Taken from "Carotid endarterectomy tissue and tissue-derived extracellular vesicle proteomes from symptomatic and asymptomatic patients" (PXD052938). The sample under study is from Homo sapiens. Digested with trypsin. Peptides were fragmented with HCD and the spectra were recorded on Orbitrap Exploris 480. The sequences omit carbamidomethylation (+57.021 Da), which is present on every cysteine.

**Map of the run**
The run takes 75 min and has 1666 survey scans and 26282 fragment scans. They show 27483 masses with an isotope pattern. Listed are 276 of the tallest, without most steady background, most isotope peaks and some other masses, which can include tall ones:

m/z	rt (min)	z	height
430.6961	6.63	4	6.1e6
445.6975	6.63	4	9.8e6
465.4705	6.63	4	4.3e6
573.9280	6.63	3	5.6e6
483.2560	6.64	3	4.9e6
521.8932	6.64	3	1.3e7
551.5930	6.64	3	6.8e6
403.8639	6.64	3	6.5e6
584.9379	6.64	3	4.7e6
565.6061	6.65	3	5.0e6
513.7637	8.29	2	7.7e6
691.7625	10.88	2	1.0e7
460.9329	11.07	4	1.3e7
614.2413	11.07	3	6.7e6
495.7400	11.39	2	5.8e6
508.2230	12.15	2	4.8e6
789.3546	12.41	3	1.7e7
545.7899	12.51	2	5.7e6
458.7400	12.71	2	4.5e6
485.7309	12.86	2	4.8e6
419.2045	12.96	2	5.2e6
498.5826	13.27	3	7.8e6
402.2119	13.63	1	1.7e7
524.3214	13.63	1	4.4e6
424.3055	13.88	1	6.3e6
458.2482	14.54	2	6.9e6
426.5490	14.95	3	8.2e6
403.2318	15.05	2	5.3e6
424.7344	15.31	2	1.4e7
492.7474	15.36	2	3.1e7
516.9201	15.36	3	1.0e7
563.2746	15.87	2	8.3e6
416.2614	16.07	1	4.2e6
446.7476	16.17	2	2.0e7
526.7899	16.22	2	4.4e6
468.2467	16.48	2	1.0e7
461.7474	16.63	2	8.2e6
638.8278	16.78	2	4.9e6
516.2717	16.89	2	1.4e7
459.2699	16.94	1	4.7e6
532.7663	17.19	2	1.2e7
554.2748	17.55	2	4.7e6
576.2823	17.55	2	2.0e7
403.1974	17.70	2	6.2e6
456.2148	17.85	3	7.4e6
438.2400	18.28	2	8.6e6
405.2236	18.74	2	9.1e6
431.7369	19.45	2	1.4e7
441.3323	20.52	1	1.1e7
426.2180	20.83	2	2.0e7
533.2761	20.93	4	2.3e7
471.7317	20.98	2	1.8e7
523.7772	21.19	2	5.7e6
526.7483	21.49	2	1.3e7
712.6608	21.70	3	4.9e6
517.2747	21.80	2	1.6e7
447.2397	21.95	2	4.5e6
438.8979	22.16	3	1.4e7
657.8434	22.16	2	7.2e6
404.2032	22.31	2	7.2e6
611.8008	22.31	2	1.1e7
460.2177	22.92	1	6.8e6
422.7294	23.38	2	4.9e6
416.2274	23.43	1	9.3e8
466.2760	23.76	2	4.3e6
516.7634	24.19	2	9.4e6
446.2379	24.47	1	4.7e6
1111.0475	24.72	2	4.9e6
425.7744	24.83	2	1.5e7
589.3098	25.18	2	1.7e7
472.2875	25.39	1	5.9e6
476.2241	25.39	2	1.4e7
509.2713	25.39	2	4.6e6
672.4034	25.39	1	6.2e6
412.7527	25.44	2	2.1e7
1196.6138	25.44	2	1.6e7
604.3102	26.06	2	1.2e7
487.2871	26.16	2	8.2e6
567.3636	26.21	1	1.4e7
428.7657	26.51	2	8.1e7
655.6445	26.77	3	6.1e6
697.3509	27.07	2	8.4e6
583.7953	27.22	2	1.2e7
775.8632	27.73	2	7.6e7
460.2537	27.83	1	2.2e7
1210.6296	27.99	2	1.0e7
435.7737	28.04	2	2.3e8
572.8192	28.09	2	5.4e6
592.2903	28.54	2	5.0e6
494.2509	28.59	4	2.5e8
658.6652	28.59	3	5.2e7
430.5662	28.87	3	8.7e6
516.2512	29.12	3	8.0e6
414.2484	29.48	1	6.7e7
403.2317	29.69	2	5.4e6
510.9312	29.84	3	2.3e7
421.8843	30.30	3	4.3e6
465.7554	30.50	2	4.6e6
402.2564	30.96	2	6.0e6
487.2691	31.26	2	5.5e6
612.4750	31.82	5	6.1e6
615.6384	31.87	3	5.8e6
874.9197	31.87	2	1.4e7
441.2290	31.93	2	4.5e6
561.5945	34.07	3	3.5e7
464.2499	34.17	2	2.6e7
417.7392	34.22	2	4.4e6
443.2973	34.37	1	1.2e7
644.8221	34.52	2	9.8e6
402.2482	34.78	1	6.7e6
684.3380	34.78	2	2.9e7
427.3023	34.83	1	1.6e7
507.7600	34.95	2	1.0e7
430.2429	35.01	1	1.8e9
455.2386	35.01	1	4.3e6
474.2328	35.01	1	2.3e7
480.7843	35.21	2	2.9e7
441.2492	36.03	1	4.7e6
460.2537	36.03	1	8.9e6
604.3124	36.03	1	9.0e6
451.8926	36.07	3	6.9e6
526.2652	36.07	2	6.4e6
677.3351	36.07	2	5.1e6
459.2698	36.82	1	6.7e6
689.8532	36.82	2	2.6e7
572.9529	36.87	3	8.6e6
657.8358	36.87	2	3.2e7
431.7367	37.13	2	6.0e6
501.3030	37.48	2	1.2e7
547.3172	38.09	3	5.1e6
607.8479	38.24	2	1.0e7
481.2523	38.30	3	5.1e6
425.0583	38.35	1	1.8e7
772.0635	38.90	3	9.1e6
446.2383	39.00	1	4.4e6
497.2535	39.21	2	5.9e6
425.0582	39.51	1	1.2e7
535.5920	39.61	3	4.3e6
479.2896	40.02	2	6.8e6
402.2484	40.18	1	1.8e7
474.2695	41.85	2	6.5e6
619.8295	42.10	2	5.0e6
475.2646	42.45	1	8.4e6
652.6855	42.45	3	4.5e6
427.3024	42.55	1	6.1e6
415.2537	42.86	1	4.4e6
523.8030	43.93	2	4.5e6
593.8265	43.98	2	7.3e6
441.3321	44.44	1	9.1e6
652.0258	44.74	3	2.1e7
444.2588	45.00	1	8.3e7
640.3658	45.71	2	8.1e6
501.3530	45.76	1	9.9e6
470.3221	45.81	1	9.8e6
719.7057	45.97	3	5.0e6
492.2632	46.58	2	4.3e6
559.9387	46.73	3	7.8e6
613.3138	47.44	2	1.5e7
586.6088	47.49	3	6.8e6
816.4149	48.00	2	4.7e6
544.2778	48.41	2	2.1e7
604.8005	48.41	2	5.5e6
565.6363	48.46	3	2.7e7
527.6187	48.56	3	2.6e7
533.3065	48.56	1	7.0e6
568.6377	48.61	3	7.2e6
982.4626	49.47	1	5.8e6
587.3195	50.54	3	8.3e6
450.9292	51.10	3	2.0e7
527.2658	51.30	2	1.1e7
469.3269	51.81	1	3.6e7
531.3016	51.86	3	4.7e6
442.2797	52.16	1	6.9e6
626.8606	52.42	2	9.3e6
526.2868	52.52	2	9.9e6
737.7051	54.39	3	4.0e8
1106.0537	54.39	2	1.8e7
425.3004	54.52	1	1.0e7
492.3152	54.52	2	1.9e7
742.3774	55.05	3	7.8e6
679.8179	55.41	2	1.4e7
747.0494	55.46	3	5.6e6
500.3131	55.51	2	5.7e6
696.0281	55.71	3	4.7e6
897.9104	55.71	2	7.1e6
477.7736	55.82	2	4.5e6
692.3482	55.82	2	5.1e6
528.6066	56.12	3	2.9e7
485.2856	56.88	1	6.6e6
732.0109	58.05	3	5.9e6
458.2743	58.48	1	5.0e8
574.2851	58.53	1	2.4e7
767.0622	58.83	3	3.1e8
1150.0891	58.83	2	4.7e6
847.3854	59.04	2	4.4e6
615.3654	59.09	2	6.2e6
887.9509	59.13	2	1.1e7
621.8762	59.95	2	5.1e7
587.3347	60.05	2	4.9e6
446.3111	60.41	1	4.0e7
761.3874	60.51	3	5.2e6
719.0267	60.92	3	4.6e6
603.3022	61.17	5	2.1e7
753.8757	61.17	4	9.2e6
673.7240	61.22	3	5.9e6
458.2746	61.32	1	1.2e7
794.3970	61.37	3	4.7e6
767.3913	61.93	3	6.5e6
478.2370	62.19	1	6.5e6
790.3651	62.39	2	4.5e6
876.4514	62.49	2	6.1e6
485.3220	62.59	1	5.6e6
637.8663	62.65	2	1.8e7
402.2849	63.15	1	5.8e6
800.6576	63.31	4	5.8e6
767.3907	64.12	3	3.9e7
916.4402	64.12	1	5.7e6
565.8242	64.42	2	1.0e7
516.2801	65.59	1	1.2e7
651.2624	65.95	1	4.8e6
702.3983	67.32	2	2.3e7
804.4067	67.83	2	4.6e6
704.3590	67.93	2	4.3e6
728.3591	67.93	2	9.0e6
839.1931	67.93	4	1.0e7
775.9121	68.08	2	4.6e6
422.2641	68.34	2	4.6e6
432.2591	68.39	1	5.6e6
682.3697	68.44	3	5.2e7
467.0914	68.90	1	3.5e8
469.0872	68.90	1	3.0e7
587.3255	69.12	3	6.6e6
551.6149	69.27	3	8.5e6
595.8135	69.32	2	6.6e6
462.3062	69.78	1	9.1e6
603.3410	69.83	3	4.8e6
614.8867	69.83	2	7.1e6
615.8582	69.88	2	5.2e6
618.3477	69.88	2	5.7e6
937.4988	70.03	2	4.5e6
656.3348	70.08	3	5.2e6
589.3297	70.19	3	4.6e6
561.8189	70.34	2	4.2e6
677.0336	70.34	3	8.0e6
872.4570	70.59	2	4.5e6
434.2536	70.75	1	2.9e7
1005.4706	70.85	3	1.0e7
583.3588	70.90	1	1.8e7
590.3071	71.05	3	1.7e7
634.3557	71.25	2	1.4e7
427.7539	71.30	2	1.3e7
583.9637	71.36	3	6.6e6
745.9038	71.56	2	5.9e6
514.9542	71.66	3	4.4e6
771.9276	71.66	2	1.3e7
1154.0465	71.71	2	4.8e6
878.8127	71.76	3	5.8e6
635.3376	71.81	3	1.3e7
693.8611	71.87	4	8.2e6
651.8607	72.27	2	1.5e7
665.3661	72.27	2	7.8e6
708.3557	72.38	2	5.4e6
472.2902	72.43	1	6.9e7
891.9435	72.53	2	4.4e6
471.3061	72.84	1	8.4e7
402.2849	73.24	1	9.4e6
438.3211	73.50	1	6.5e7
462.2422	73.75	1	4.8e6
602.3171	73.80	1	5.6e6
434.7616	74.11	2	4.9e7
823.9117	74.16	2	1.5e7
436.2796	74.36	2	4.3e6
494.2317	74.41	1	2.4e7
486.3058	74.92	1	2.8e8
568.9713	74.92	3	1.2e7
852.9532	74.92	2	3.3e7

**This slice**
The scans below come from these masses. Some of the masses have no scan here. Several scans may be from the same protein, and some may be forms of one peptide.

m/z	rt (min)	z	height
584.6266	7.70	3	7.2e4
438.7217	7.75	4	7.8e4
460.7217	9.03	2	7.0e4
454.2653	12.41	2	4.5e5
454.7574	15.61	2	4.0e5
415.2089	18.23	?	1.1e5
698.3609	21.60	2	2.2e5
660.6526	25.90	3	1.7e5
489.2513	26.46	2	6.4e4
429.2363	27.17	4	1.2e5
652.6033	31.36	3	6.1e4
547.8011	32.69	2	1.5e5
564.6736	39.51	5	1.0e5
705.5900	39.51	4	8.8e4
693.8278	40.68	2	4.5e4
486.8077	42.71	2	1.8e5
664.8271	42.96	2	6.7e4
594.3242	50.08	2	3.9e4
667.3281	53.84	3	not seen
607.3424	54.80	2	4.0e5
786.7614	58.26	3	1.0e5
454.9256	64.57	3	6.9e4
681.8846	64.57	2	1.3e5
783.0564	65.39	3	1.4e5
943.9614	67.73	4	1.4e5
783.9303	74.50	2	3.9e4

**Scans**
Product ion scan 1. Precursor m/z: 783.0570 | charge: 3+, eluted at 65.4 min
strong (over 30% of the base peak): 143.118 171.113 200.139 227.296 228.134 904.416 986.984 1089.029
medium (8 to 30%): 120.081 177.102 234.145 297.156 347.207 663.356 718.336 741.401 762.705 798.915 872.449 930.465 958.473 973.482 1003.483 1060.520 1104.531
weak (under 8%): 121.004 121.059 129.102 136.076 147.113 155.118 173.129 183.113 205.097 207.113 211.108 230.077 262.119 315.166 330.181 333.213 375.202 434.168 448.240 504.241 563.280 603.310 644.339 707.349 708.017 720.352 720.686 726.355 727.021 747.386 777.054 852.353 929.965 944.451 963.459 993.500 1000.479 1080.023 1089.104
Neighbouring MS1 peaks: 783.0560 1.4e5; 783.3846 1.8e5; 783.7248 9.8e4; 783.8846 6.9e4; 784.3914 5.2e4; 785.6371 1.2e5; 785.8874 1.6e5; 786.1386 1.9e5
Call: AVGFGGDFDGVPRVPEGLEDVSK
Assignment confidence: 99%
Source protein: Dipeptidase 1 (DPEP1, P16444)
Explained peaks: 986.984 (y19 2+) | 1089.029 (y21 2+) | 143.118 (a2) | 200.139 (a3) | 228.134 (b3) | 171.113 (b2) | 741.401 (y14 2+) | 872.449 (y16 2+) | 663.356 (y12 2+) | 120.081 (imm. F) | 958.473 (y18 2+) | 177.102 (internal GF-CO) | 1060.520 (y20 2+) | 798.915 (y15 2+) | 347.207 (a4) | 234.145 (y2) | 973.482 (y9) | 930.465 (y17 2+ isotope) | 333.213 (y3) | 147.113 (y1) | 777.054 (precursor-H2O 3+) | 726.355 (y21 3+) | 129.102 (y1-H2O) | 929.965 (y17 2+) | 205.097 (internal GF) | 1080.023 (y21-H2O 2+) | 262.119 (internal GFG) | 707.349 (y20 3+) | 230.077 (internal GGD) | 375.202 (b4) | 448.240 (y4) | 747.386 (y7)
Likely interfering peptide: NISFTVWDVGGQDK, charge 2, m/z 783.38; its peaks: 315.166 (b3) | 504.241 (y5) | 563.280 (b5) | 603.310 (y6) | 718.336 (y7) | 904.416 (y8) | 963.459 (b8) | 1003.483 (y9) | 1104.531 (y10)

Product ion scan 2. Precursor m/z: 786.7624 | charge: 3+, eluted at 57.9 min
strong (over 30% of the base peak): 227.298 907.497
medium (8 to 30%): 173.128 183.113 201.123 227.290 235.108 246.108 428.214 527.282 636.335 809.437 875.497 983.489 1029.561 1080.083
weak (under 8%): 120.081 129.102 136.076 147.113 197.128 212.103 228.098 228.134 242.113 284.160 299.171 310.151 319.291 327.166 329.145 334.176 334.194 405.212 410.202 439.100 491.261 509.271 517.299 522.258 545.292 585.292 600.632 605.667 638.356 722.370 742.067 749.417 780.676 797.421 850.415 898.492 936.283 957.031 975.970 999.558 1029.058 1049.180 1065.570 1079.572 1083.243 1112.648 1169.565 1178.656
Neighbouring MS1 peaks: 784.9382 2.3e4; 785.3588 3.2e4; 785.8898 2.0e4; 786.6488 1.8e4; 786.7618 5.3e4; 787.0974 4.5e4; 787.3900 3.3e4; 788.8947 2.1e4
Call: VTTGSVPVSM(ox)ATVIIHIPQYTK
Assignment confidence: 90%
Source protein: Integrin alpha-2 (ITGA2, P17301)
Explained peaks: 907.497 (y16 2+) | 636.335 (y5) | 201.123 (b2) | 173.128 (a2) | 428.214 (b5-H2O) | 1029.561 (y19 2+ isotope) | 246.108 (internal TGS) | 183.113 (b2-H2O) | 875.497 (y16-CH4SO 2+) | 527.282 (b6-H2O) | 809.437 (y14 2+) | 1112.648 (y9) | 999.558 (y8) | 957.031 (y17 2+) | 129.102 (y1-H2O) | 898.492 (y16-H2O 2+) | 749.417 (y6) | 522.258 (y4-NH3) | 228.098 (internal TGS-H2O) | 517.299 (a6) | 147.113 (y1) | 1029.058 (y19 2+) | 284.160 (b3-H2O) | 1079.572 (y20 2+) | 136.076 (imm. Y) | 545.292 (b6) | 197.128 (internal VP)

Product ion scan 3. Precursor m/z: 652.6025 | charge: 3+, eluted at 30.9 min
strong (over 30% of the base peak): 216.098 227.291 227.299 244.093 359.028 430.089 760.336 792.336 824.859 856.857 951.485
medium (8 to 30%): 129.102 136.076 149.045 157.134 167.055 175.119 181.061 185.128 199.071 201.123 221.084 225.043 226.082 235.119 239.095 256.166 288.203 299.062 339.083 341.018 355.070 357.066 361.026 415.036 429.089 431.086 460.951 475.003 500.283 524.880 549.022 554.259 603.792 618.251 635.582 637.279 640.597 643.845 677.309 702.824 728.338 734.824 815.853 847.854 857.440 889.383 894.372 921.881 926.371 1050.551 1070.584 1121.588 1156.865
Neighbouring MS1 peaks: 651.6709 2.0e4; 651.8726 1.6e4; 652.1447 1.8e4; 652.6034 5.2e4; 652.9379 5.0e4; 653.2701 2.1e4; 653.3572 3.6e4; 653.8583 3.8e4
Call: NEEDDM(ox)VEM(ox)EEERLR
Assignment confidence: 99%
Source protein: Nucleobindin-2 (NUCB2, P80303)
Explained peaks: 824.859 (y13-CH4SO 2+) | 856.857 (y13 2+) | 792.336 (y12 2+) | 244.093 (b2) | 760.336 (y12-CH4SO 2+) | 216.098 (a2) | 603.792 (y9 2+) | 702.824 (y11-CH4SO 2+) | 226.082 (b2-H2O) | 554.259 (y8 2+) | 677.309 (y10 2+) | 847.854 (y13-H2O 2+) | 288.203 (y2) | 175.119 (y1) | 734.824 (y11 2+)
Likely interfering peptide: AIAVTVQEM(ox)VTK, charge 2, m/z 653.36; its peaks: 185.128 (b2) | 256.166 (b3) | 951.485 (y8) | 1050.551 (y9) | 1121.588 (y10)

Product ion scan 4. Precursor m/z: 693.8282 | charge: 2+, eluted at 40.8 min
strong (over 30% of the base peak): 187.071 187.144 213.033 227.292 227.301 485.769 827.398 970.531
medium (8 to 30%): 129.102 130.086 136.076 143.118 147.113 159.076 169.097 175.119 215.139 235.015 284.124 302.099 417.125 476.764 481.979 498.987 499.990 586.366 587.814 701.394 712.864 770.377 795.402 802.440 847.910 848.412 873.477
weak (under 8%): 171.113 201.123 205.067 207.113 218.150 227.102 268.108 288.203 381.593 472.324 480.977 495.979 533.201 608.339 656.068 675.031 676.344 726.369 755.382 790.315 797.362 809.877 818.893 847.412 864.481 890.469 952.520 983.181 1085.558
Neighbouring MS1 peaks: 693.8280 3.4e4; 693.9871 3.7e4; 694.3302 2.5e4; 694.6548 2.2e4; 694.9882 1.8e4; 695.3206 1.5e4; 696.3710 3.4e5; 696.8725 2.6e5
Call: DADDPATDNALLR
Assignment confidence: 99%
Source protein: Cadherin-13 (CDH13, P55290)
Explained peaks: 970.531 (y9) | 485.769 (y9 2+) | 187.071 (b2) | 159.076 (a2) | 873.477 (y8) | 802.440 (y7) | 476.764 (y9-H2O 2+) | 701.394 (y6) | 302.099 (b3) | 417.125 (b4) | 175.119 (y1) | 284.124 (internal DPA) | 586.366 (y5) | 288.203 (y2) | 1085.558 (y10) | 472.324 (y4) | 952.520 (y9-H2O)

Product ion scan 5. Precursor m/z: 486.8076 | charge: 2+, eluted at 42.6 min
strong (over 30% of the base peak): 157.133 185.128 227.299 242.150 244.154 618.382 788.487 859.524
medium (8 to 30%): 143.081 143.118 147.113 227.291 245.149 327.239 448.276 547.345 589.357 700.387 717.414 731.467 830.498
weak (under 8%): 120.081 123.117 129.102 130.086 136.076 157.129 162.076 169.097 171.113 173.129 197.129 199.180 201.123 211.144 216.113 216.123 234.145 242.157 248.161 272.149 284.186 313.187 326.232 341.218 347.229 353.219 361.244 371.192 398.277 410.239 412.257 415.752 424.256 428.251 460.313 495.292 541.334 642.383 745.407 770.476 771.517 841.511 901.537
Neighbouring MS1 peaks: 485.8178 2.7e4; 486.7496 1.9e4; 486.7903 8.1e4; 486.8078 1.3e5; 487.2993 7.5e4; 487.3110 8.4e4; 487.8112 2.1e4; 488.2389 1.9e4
Call: LQVAITISK
Assignment confidence: 99%
Source protein: Isoform 3 of Deleted in lung and esophageal cancer protein 1 (DLEC1, Q9Y238-3) (or a close relative)
Explained peaks: 859.524 (y8) | 242.150 (b2) | 448.276 (y4) | 147.113 (y1) | 731.467 (y7) | 129.102 (y1-H2O) | 234.145 (y2) | 347.229 (y3) | 130.086 (y1-NH3) | 412.257 (b4) | 341.218 (b3) | 841.511 (y8-H2O)
Likely interfering peptide: IAGLAVSLTK, charge 2, m/z 486.81; its peaks: 185.128 (b2) | 248.161 (y2) | 361.244 (y3) | 547.345 (y5) | 618.382 (y6) | 788.487 (y8)

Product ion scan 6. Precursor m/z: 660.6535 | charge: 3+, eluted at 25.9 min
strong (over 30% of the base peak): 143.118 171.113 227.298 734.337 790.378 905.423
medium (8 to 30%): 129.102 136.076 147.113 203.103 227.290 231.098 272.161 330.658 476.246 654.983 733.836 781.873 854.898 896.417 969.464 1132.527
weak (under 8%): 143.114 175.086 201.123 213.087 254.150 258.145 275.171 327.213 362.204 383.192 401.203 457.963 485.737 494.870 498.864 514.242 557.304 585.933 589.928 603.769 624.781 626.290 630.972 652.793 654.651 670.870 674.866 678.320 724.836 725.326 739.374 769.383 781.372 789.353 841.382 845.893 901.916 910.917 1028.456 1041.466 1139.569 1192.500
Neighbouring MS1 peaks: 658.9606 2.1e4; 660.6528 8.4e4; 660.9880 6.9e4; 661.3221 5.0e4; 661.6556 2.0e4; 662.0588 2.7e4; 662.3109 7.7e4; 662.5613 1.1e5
Call: AVTELGRPDAEYW(ox)NSQK
Assignment confidence: 90%
Source protein: HLA class II histocompatibility antigen, DRB1 beta chain (HLA-DRB1, P01911) (or a close relative)
Explained peaks: 143.118 (a2) | 905.423 (y15 2+) | 171.113 (b2) | 790.378 (y13 2+) | 734.337 (y12 2+ isotope) | 854.898 (y14 2+) | 733.836 (y12 2+) | 203.103 (internal TE-CO) | 231.098 (internal TE) | 136.076 (imm. Y) | 129.102 (y1-H2O) | 654.983 (precursor-NH3 3+) | 896.417 (y15-H2O 2+) | 330.658 (y5-H2O 2+) | 272.161 (b3) | 781.873 (y13-H2O 2+ isotope) | 147.113 (y1) | 476.246 (y4) | 258.145 (y2-NH3) | 362.204 (y3) | 678.320 (y5) | 845.893 (y14-H2O 2+) | 1139.569 (b11) | 401.203 (b4) | 1041.466 (y8) | 213.087 (internal PD) | 383.192 (b4-H2O) | 201.123 (internal VT) | 781.372 (y13-H2O 2+) | 841.382 (y6) | 654.651 (precursor-H2O 3+) | 254.150 (b3-H2O) | 724.836 (y12-H2O 2+) | 725.326 (y12-NH3 2+) | 275.171 (y2) | 327.213 (internal LGR)

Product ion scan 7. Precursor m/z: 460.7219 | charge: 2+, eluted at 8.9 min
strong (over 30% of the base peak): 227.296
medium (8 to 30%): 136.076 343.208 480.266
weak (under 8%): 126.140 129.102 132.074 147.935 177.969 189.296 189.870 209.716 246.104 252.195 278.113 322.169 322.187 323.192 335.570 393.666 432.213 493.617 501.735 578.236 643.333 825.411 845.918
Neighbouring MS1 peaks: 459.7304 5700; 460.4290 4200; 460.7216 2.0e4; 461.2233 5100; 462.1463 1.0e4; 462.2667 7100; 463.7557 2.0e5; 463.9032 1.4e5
Call: GGYYHPAR
Assignment confidence: 98%
Source protein: Protein tyrosine phosphatase receptor type C-associated protein (PTPRCAP, Q14761)
Explained peaks: 136.076 (imm. Y) | 343.208 (y3) | 480.266 (y4) | 322.169 (y5 2+) | 278.113 (b3) | 643.333 (y5) | 578.236 (b5) | 432.213 (y7 2+)

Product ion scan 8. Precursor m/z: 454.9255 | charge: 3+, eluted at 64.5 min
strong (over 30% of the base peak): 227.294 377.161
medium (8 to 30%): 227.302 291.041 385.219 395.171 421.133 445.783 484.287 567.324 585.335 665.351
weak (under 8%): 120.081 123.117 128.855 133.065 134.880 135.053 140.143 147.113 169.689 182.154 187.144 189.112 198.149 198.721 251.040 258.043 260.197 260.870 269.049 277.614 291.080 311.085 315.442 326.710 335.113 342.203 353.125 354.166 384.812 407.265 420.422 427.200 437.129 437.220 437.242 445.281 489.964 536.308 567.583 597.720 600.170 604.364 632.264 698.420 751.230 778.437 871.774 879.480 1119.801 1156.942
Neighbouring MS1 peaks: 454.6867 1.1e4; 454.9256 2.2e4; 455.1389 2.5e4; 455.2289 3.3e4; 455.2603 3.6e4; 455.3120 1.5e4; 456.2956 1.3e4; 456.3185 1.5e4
Call: DRLVTLEEFLK
Assignment confidence: 99%
Source protein: Nucleobindin-2 (NUCB2, P80303)
Explained peaks: 665.351 (y5) | 585.335 (b5) | 484.287 (b4) | 567.324 (b5-H2O) | 385.219 (b3) | 407.265 (y3) | 147.113 (y1) | 778.437 (y6) | 536.308 (y4) | 698.420 (b6) | 260.197 (y2) | 120.081 (imm. F) | 879.480 (y7)

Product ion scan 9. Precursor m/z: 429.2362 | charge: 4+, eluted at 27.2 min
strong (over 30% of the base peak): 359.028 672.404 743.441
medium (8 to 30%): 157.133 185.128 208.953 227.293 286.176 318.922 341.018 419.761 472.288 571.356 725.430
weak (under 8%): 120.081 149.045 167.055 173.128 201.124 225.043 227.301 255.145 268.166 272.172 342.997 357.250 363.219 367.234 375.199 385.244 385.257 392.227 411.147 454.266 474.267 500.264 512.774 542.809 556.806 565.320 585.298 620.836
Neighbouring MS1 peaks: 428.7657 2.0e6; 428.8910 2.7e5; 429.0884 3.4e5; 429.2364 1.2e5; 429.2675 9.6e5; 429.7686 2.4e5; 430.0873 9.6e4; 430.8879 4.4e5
Call: LRRELDESLQVAER
Assignment confidence: 90%
Source protein: Clusterin (CLU, P10909)
Explained peaks: 500.264 (b8 2+) | 375.199 (y3) | 620.836 (b10 2+) | 474.267 (y4) | 556.806 (b9 2+) | 392.227 (b6 2+) | 585.298 (y5-NH3)

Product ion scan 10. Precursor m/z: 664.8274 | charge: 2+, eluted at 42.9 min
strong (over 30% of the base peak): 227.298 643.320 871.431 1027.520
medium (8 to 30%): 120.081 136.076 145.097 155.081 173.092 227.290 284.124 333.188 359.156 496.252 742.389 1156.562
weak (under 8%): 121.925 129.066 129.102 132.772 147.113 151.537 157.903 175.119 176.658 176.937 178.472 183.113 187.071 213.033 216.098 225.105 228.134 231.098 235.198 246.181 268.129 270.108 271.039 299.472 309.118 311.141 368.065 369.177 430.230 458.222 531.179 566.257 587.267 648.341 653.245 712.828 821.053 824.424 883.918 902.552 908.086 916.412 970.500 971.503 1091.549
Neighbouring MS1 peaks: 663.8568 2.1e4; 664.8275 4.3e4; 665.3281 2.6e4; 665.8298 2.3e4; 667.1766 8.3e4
Call: ATEGVEVFYTGR
Assignment confidence: 99%
Source protein: Glutathione hydrolase 5 proenzyme (GGT5, P36269)
Explained peaks: 871.431 (y7) | 643.320 (y5) | 1027.520 (y9) | 742.389 (y6) | 496.252 (y4) | 359.156 (b4) | 136.076 (imm. Y) | 1156.562 (y10) | 173.092 (b2) | 155.081 (b2-H2O) | 284.124 (b3-H2O) | 145.097 (a2) | 333.188 (y3) | 120.081 (imm. F) | 430.230 (a5) | 970.500 (y8) | 187.071 (internal EG) | 231.098 (internal TE) | 175.119 (y1) | 458.222 (b5) | 587.267 (b6) | 311.141 (internal FY)

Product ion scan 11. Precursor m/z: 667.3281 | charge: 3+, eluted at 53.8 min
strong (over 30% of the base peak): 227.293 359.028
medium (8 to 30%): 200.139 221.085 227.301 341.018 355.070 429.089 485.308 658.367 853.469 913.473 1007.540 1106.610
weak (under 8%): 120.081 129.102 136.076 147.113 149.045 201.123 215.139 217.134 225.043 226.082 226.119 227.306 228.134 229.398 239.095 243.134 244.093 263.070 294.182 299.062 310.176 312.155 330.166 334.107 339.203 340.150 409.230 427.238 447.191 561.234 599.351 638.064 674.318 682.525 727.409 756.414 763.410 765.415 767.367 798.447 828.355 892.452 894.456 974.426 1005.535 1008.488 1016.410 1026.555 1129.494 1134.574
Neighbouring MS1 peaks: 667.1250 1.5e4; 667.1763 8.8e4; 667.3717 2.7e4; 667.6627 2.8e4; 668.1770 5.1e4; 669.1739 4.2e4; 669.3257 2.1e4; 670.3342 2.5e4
Call: DM(ox)ALNIGNEIDAQNPQIK
Assignment confidence: 99%
Source protein: Synaptosomal-associated protein 23 (SNAP23, O00161)
Explained peaks: 913.473 (y8) | 485.308 (y4) | 147.113 (y1) | 798.447 (y7) | 674.318 (b6) | 974.426 (b9) | 263.070 (b2) | 599.351 (y5) | 334.107 (b3) | 1026.555 (y9) | 727.409 (y6) | 129.102 (y1-H2O) | 828.355 (b8-NH3) | 561.234 (b5) | 447.191 (b4)
Likely interfering peptide: ISEIEDAAFLAR, charge 2, m/z 667.85; its peaks: 201.123 (b2) | 330.166 (b3) | 763.410 (y7) | 892.452 (y8) | 1005.535 (y9) | 1134.574 (y10)

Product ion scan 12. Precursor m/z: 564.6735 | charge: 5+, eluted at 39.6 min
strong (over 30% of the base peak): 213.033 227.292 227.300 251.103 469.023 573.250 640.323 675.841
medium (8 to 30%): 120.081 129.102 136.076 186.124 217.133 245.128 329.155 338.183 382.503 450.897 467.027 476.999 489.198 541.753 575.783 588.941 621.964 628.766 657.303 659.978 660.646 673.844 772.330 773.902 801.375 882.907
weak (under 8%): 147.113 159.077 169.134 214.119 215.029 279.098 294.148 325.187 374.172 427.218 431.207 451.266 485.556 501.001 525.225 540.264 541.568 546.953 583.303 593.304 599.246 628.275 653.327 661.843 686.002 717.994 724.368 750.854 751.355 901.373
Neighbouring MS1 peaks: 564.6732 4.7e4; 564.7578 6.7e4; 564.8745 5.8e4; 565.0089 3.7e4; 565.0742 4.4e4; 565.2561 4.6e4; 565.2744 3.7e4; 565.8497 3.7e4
Call: SIHLSDERNLNAPVQPFEDPEHM(ox)K
Assignment confidence: 99%
Source protein: Prolow-density lipoprotein receptor-related protein 1 (LRP1, Q07954)
Explained peaks: 675.841 (b12 2+) | 573.250 (y9 2+) | 640.323 (b11 2+) | 657.303 (y5) | 773.902 (b14 2+) | 120.081 (imm. F) | 628.766 (y10-NH3 2+) | 245.128 (internal PF) | 338.183 (b3) | 382.503 (y9 3+) | 217.133 (b4-H2O 2+) | 450.897 (b12 3+) | 772.330 (y6) | 489.198 (internal PFED) | 329.155 (y5 2+) | 129.102 (y1-H2O) | 724.368 (b13 2+) | 325.187 (internal PVQ) | 583.303 (b10 2+) | 653.327 (b6) | 628.275 (y10-H2O 2+) | 147.113 (y1) | 294.148 (y2) | 431.207 (y3) | 427.218 (b11 3+) | 374.172 (internal PFE) | 593.304 (y5-CH4SO) | 451.266 (b4) | 901.373 (y7)

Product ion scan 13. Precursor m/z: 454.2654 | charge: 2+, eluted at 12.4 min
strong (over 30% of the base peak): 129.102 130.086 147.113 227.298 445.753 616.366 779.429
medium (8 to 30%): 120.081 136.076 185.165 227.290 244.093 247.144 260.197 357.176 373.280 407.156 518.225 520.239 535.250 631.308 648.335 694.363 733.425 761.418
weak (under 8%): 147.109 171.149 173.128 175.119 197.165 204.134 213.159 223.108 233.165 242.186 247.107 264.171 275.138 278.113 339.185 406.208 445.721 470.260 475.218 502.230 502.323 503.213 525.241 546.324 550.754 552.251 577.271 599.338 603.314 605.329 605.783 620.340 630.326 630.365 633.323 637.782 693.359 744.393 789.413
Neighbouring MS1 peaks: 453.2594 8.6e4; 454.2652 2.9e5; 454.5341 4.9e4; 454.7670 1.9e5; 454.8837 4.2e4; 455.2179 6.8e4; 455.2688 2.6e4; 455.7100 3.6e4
Call: KYNELLK
Assignment confidence: 99%
Source protein: Clusterin (CLU, P10909)
Explained peaks: 779.429 (y6) | 129.102 (y1-H2O) | 445.753 (precursor-NH3 2+) | 147.113 (y1) | 130.086 (y1-NH3) | 616.366 (y5) | 260.197 (y2) | 761.418 (b6) | 648.335 (b5) | 357.176 (internal NEL) | 631.308 (b5-NH3) | 407.156 (internal YNE) | 136.076 (imm. Y) | 518.225 (b4-NH3) | 535.250 (b4) | 373.280 (y3) | 244.093 (internal NE) | 520.239 (internal YNEL) | 733.425 (a6) | 620.340 (a5) | 744.393 (b6-NH3) | 275.138 (b2-NH3) | 278.113 (internal YN) | 242.186 (y2-H2O) | 502.323 (y4) | 264.171 (a2) | 599.338 (y5-NH3) | 630.326 (b5-H2O) | 470.260 (internal NELL) | 406.208 (b3)

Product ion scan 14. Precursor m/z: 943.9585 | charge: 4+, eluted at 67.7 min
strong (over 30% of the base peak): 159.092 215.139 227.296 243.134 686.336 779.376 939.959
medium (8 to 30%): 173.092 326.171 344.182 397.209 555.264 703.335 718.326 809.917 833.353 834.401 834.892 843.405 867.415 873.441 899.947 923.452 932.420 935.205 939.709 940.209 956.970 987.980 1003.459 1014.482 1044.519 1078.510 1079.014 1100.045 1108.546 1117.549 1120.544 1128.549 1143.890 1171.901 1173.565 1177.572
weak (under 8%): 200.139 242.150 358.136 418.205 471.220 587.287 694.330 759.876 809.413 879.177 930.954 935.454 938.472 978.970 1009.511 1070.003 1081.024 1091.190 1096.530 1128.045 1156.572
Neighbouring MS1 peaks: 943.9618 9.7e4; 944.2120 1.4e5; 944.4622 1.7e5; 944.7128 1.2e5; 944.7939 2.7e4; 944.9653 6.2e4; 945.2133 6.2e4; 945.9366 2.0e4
Call: IETAAM(ox)DGTLRETLVQDNIQWPTGLAVDYHNER
Assignment confidence: 99%
Source protein: Prolow-density lipoprotein receptor-related protein 1 (LRP1, Q07954)
Explained peaks: 243.134 (b2) | 215.139 (a2) | 686.336 (y12 2+) | 779.376 (y13 2+) | 159.092 (imm. W) | 939.959 (precursor-NH3 4+ isotope) | 1177.572 (y31 3+) | 1003.459 (y8) | 940.209 (precursor-NH3 4+ 2nd isotope) | 843.405 (y14 2+) | 344.182 (b3) | 833.353 (y6) | 939.709 (precursor-NH3 4+) | 1173.565 (y10) | 1079.014 (y18 2+ isotope) | 718.326 (y5) | 987.980 (b18 2+) | 1128.549 (y19 2+ isotope) | 1044.519 (b19 2+) | 1014.482 (y17 2+) | 1078.510 (y18 2+) | 932.420 (y7) | 703.335 (b13 2+) | 809.917 (b15 2+ isotope) | 834.892 (y14-NH3 2+) | 1108.546 (b20 2+) | 956.970 (y16 2+) | 397.209 (b4-H2O) | 1143.890 (y30 3+) | 326.171 (b3-H2O) | 873.441 (b16 2+) | 173.092 (internal TA) | 899.947 (y15 2+) | 555.264 (y4) | 834.401 (y14-H2O 2+) | 358.136 (internal QDN) | 978.970 (b18-H2O 2+) | 1096.530 (y28 3+) | 418.205 (y3) | 809.413 (b15 2+) | 1128.045 (y19 2+) | 759.876 (b14 2+) | 694.330 (b13-H2O 2+) | 930.954 (b17 2+) | 242.150 (internal IQ) | 587.287 (y10 2+) | 471.220 (internal QDNI) | 1070.003 (y18-NH3 2+)

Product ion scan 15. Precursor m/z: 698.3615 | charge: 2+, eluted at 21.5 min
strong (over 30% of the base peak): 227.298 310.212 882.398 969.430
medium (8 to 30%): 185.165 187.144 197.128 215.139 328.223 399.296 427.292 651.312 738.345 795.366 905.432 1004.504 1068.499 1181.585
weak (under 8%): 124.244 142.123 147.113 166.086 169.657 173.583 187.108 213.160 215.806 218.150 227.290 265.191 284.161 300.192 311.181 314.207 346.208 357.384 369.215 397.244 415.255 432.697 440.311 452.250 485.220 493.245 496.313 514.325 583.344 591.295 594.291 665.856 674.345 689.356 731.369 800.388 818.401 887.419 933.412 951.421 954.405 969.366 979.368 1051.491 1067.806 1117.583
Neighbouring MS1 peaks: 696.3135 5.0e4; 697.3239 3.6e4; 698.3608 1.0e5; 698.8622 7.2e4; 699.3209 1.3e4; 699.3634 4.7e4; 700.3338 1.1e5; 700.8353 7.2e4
Call: ITLVSSGSGTM(ox)GAAK
Assignment confidence: 99%
Source protein: Flotillin-1 (FLOT1, O75955)
Explained peaks: 969.430 (y11) | 310.212 (b3-H2O) | 882.398 (y10) | 795.366 (y9) | 1068.499 (y12) | 215.139 (b2) | 905.432 (y11-CH4SO) | 197.128 (b2-H2O) | 187.144 (a2) | 328.223 (b3) | 185.165 (internal LV-CO) | 1181.585 (y13) | 399.296 (a4) | 427.292 (b4) | 1004.504 (y12-CH4SO) | 651.312 (y7) | 738.345 (y8) | 213.160 (internal LV) | 951.421 (y11-H2O) | 818.401 (y10-CH4SO) | 147.113 (y1) | 314.207 (internal TLV) | 731.369 (y9-CH4SO) | 1117.583 (y13-CH4SO) | 346.208 (y4) | 300.192 (internal LVS) | 218.150 (y2) | 689.356 (precursor-H2O 2+) | 485.220 (y11 2+) | 187.108 (internal VS) | 514.325 (b5) | 674.345 (y8-CH4SO) | 594.291 (y6) | 496.313 (b5-H2O) | 432.697 (y10-H2O 2+) | 493.245 (y5) | 591.295 (y13 2+) | 583.344 (b6-H2O)

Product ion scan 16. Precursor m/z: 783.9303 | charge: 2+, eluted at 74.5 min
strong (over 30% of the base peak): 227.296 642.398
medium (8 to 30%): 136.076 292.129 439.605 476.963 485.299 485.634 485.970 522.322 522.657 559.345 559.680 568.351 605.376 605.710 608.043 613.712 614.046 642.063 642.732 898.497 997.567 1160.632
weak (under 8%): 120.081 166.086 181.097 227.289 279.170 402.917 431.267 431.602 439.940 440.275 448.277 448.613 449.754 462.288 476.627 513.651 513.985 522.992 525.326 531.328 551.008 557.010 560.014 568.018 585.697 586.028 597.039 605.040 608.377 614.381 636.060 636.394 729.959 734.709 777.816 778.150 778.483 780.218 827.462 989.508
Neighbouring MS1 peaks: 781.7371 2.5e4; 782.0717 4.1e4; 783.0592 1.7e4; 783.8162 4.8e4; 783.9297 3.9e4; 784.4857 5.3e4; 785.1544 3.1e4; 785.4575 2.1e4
Call: TLDREVIAVYQLF
Assignment confidence: 85%
Source protein: Cadherin-13 (CDH13, P55290)
Explained peaks: 997.567 (b9) | 136.076 (imm. Y) | 898.497 (b8) | 1160.632 (b10) | 120.081 (imm. F) | 827.462 (b7) | 279.170 (y2) | 166.086 (y1) | 449.754 (b8 2+)

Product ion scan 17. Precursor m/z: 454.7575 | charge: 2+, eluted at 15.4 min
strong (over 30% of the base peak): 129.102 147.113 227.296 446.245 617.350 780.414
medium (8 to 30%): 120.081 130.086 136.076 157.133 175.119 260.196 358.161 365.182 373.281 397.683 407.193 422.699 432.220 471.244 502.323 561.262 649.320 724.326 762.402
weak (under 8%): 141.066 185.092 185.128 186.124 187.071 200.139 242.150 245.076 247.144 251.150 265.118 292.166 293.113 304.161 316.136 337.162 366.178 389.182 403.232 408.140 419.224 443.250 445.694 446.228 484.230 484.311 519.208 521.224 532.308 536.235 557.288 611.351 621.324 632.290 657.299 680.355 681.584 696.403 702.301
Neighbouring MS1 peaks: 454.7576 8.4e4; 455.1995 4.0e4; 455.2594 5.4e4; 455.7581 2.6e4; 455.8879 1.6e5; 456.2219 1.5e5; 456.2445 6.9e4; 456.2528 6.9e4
Against scan 13, the neutral mass is about 0.98 Da heavier. Shared peaks include that scan's y1, y2, y3 and y4. Moved by the same mass: scan 13's b3 to 407.193, b4 to 536.235, b5 to 649.320, b6 to 762.402, y5 to 617.350.
Call: KYN(deam)ELLK
Assignment confidence: 99%
Source protein: Clusterin (CLU, P10909)
Explained peaks: 129.102 (y1-H2O) | 780.414 (y6) | 446.245 (precursor-NH3 2+) | 617.350 (y5) | 147.113 (y1) | 130.086 (y1-NH3) | 136.076 (imm. Y) | 260.196 (y2) | 502.323 (y4) | 358.161 (internal N(deam)EL) | 649.320 (b5) | 762.402 (b6) | 471.244 (internal N(deam)ELL) | 373.281 (y3) | 407.193 (b3) | 408.140 (internal YN(deam)E) | 536.235 (b4) | 519.208 (b4-NH3) | 632.290 (b5-NH3) | 521.224 (internal YN(deam)EL) | 621.324 (a5) | 292.166 (b2) | 245.076 (internal N(deam)E) | 389.182 (b3-H2O) | 484.311 (y4-H2O)

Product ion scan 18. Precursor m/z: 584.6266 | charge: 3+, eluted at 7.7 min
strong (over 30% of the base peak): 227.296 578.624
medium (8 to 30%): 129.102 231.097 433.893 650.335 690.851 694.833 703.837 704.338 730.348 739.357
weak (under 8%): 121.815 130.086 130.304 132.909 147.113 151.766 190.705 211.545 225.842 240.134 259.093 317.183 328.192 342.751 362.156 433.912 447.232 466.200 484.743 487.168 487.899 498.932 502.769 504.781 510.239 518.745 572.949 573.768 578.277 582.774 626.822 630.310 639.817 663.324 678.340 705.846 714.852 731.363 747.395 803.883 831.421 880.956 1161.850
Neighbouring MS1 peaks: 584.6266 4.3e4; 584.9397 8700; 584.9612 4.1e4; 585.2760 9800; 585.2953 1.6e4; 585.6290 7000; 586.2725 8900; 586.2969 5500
Call: EELQRQHDQLEAQK
Assignment confidence: 99%
Source protein: Nucleobindin-2 (NUCB2, P80303)
Explained peaks: 578.624 (precursor-H2O 3+) | 704.338 (b11 2+ isotope) | 129.102 (y1-H2O) | 703.837 (b11 2+) | 739.357 (b12 2+) | 231.097 (a2) | 694.833 (b11-H2O 2+) | 730.348 (b12-H2O 2+) | 690.851 (y11 2+) | 147.113 (y1) | 573.768 (b9-H2O 2+) | 747.395 (y12 2+) | 630.310 (b10-H2O 2+) | 130.086 (y1-NH3) | 518.745 (b8 2+) | 259.093 (b2) | 831.421 (y7) | 484.743 (y8 2+) | 582.774 (b9 2+) | 626.822 (y10 2+)

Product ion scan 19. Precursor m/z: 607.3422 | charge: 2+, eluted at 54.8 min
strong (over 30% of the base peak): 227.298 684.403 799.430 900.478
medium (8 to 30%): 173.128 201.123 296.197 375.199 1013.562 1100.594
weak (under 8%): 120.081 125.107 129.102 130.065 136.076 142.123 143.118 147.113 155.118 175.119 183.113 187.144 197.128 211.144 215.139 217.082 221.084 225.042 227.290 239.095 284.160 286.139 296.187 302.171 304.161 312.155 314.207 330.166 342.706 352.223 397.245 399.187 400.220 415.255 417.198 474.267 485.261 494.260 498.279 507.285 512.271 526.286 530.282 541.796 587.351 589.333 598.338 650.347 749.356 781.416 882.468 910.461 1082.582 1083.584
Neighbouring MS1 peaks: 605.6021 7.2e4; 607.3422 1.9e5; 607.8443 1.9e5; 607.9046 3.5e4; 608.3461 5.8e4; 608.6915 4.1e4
Call: LSLTDPLVAER
Assignment confidence: 99%
Source protein: Platelet glycoprotein Ib beta chain (GP1BB, P13224)
Explained peaks: 684.403 (y6) | 900.478 (y8) | 799.430 (y7) | 201.123 (b2) | 1013.562 (y9) | 173.128 (a2) | 1100.594 (y10) | 296.197 (b3-H2O) | 375.199 (y3) | 342.706 (y6 2+) | 215.139 (internal LT) | 330.166 (internal LTD) | 312.155 (internal LTD-H2O) | 541.796 (y10-H2O 2+) | 474.267 (y4) | 397.245 (b4-H2O) | 187.144 (internal LT-CO) | 175.119 (y1) | 512.271 (b5-H2O) | 302.171 (internal SLT) | 530.282 (b5) | 598.338 (precursor-H2O 2+) | 587.351 (y5) | 498.279 (y9-H2O 2+) | 183.113 (b2-H2O) | 415.255 (b4) | 417.198 (internal SLTD) | 284.160 (internal SLT-H2O) | 217.082 (internal TD) | 211.144 (internal PL) | 304.161 (y2) | 197.128 (internal LT-H2O) | 507.285 (y9 2+) | 1083.584 (y10-H2O isotope) | 314.207 (b3) | 1082.582 (y10-H2O) | 781.416 (y7-H2O) | 882.468 (y8-H2O) | 400.220 (y7 2+)

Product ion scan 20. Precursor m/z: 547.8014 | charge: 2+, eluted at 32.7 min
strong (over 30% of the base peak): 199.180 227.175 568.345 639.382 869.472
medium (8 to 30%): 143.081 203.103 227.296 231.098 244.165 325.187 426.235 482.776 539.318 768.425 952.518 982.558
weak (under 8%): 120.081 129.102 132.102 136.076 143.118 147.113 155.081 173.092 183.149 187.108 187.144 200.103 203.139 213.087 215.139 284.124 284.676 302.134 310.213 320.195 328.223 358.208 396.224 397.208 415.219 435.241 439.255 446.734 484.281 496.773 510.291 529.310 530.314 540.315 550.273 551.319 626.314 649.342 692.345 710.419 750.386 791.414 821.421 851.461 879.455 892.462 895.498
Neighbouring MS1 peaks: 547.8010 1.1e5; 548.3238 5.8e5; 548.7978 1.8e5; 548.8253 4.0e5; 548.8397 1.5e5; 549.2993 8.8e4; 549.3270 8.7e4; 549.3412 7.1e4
Call: AAGGQGLHVTAL
Assignment confidence: 90%
Source protein: Protein tyrosine phosphatase receptor type C-associated protein (PTPRCAP, Q14761)
Explained peaks: 143.081 (b2) | 952.518 (y10) | 203.139 (y2) | 892.462 (b10) | 710.419 (y7) | 132.102 (y1) | 200.103 (b3) | 791.414 (b9) | 895.498 (y9) | 692.345 (b8) | 446.734 (b10 2+) | 540.315 (y5)

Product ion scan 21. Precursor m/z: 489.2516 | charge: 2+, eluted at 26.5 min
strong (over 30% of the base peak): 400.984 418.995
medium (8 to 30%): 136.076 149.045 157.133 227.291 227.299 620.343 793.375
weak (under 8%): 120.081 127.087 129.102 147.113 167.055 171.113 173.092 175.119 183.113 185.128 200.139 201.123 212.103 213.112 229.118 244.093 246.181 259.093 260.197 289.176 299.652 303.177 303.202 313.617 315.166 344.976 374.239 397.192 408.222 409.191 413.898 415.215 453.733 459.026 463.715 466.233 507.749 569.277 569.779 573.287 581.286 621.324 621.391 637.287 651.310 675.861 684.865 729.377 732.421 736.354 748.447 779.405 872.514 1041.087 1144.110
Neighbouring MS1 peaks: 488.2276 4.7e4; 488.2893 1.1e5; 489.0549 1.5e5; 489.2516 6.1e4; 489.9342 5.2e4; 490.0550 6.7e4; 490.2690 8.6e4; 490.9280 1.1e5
Call: ALGVM(ox)DDLK
Assignment confidence: 90%
Source protein: Alpha-1,3-mannosyl-glycoprotein 2-beta-N-acetylglucosaminyltransferase (MGAT1, P26572)
Explained peaks: 157.133 (a2) | 793.375 (y7) | 729.377 (y7-CH4SO) | 129.102 (y1-H2O) | 147.113 (y1) | 637.287 (y5) | 185.128 (b2) | 260.197 (y2) | 397.192 (y7 2+) | 573.287 (y5-CH4SO) | 453.733 (y8 2+) | 736.354 (y6)

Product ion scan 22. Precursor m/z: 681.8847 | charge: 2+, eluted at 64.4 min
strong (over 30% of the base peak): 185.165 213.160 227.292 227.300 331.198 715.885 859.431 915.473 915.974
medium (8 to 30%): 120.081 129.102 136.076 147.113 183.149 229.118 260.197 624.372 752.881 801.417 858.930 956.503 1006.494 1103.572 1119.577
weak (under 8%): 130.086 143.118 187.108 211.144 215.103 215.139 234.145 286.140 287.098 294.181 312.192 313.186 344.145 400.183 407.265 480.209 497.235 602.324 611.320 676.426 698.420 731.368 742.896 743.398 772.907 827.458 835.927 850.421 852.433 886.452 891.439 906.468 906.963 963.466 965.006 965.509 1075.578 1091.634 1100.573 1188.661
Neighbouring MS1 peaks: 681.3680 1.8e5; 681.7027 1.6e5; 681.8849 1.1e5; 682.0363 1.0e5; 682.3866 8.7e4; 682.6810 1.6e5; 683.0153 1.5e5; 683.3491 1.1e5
The same neutral mass as scan 8, at another charge and at about the same time. Shared peaks include that scan's b6, y1, y2 and y3.
Call: DRLVTLEEFLK
Assignment confidence: 90%
Source protein: Nucleobindin-2 (NUCB2, P80303)
Explained peaks: 120.081 (imm. F) | 956.503 (b8) | 1103.572 (b9) | 147.113 (y1) | 624.372 (y10 2+) | 129.102 (y1-H2O) | 260.197 (y2) | 827.458 (b7) | 130.086 (y1-NH3) | 407.265 (y3) | 1091.634 (y9) | 698.420 (b6) | 1075.578 (a9)

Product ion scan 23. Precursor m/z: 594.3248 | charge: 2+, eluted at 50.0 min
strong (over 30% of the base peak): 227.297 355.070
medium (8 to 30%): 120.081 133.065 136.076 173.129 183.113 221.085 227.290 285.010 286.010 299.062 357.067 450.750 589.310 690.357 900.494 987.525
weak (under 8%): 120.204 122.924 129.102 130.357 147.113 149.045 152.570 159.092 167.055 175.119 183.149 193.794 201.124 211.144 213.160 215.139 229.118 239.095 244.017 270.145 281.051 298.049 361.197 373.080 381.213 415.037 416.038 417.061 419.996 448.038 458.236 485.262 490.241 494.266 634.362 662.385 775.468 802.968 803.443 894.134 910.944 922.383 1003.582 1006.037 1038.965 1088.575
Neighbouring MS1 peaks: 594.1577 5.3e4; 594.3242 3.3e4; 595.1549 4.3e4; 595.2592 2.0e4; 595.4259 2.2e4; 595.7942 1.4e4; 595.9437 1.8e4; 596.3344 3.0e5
Call: VTSPLTVEWR
Assignment confidence: 99%
Source protein: HLA class II histocompatibility antigen, DRB1 beta chain (HLA-DRB1, P01911) (or a close relative)
Explained peaks: 987.525 (y8) | 900.494 (y7) | 690.357 (y5) | 450.750 (y7 2+) | 183.113 (b2-H2O) | 589.310 (y4) | 173.129 (a2) | 803.443 (y6) | 159.092 (imm. W) | 1088.575 (y9) | 361.197 (y2) | 270.145 (b3-H2O) | 201.124 (b2) | 494.266 (y8 2+) | 485.262 (y8-H2O 2+) | 490.241 (y3) | 175.119 (y1)

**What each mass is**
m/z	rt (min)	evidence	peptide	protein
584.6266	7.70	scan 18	EELQRQHDQLEAQK	NUCB2
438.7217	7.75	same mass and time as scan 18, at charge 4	EELQRQHDQLEAQK	NUCB2
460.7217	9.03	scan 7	GGYYHPAR	PTPRCAP
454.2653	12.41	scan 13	KYNELLK	CLU
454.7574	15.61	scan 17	KYN(deam)ELLK	CLU
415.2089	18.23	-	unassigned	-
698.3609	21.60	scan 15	ITLVSSGSGTM(ox)GAAK	FLOT1
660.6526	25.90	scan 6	AVTELGRPDAEYW(ox)NSQK	HLA-DRB1 (or a close relative)
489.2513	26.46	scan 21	ALGVM(ox)DDLK	MGAT1
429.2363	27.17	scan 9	LRRELDESLQVAER	CLU
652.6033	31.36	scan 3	NEEDDM(ox)VEM(ox)EEERLR	NUCB2
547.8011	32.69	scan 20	AAGGQGLHVTAL	PTPRCAP
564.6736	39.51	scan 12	SIHLSDERNLNAPVQPFEDPEHM(ox)K	LRP1
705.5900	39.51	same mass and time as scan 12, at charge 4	SIHLSDERNLNAPVQPFEDPEHM(ox)K	LRP1
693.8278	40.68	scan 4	DADDPATDNALLR	CDH13
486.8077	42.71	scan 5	LQVAITISK	DLEC1 (or a close relative)
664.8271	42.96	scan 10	ATEGVEVFYTGR	GGT5
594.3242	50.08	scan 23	VTSPLTVEWR	HLA-DRB1 (or a close relative)
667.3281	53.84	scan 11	DM(ox)ALNIGNEIDAQNPQIK	SNAP23
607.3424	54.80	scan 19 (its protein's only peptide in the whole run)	LSLTDPLVAER	GP1BB (rests on one peptide)
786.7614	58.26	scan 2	VTTGSVPVSM(ox)ATVIIHIPQYTK	ITGA2
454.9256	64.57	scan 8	DRLVTLEEFLK	NUCB2
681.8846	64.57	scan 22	DRLVTLEEFLK	NUCB2
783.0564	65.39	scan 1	AVGFGGDFDGVPRVPEGLEDVSK	DPEP1
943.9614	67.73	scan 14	IETAAM(ox)DGTLRETLVQDNIQWPTGLAVDYHNER	LRP1
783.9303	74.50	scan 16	TLDREVIAVYQLF	CDH13

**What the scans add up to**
- Scans 3, 8, 18 and 22: 3 peptides of Nucleobindin-2 (NUCB2, P80303). These scans cover residues 282-296, 310-320 and 373-386 of its 420 residues.
- Scans 4 and 16: 2 peptides of Cadherin-13 (CDH13, P55290). These scans cover residues 202-214 and 271-283 of its 713 residues.
- Scans 6 and 23: 2 peptides of HLA class II histocompatibility antigen, DRB1 beta chain (HLA-DRB1, P01911). These scans cover residues 78-94 and 209-218 of its 266 residues. Each could also come from a close relative.
- Scans 7 and 20: 2 peptides of Protein tyrosine phosphatase receptor type C-associated protein (PTPRCAP, Q14761). These scans cover residues 62-69 and 195-206 of its 206 residues.
- Scans 9, 13 and 17: 2 peptides of Clusterin (CLU, P10909). These scans cover residues 323-336 and 340-346 of its 449 residues.
- Scans 12 and 14: 2 peptides of Prolow-density lipoprotein receptor-related protein 1 (LRP1, Q07954). These scans cover residues 2211-2234 and 4026-4058 of its 4544 residues.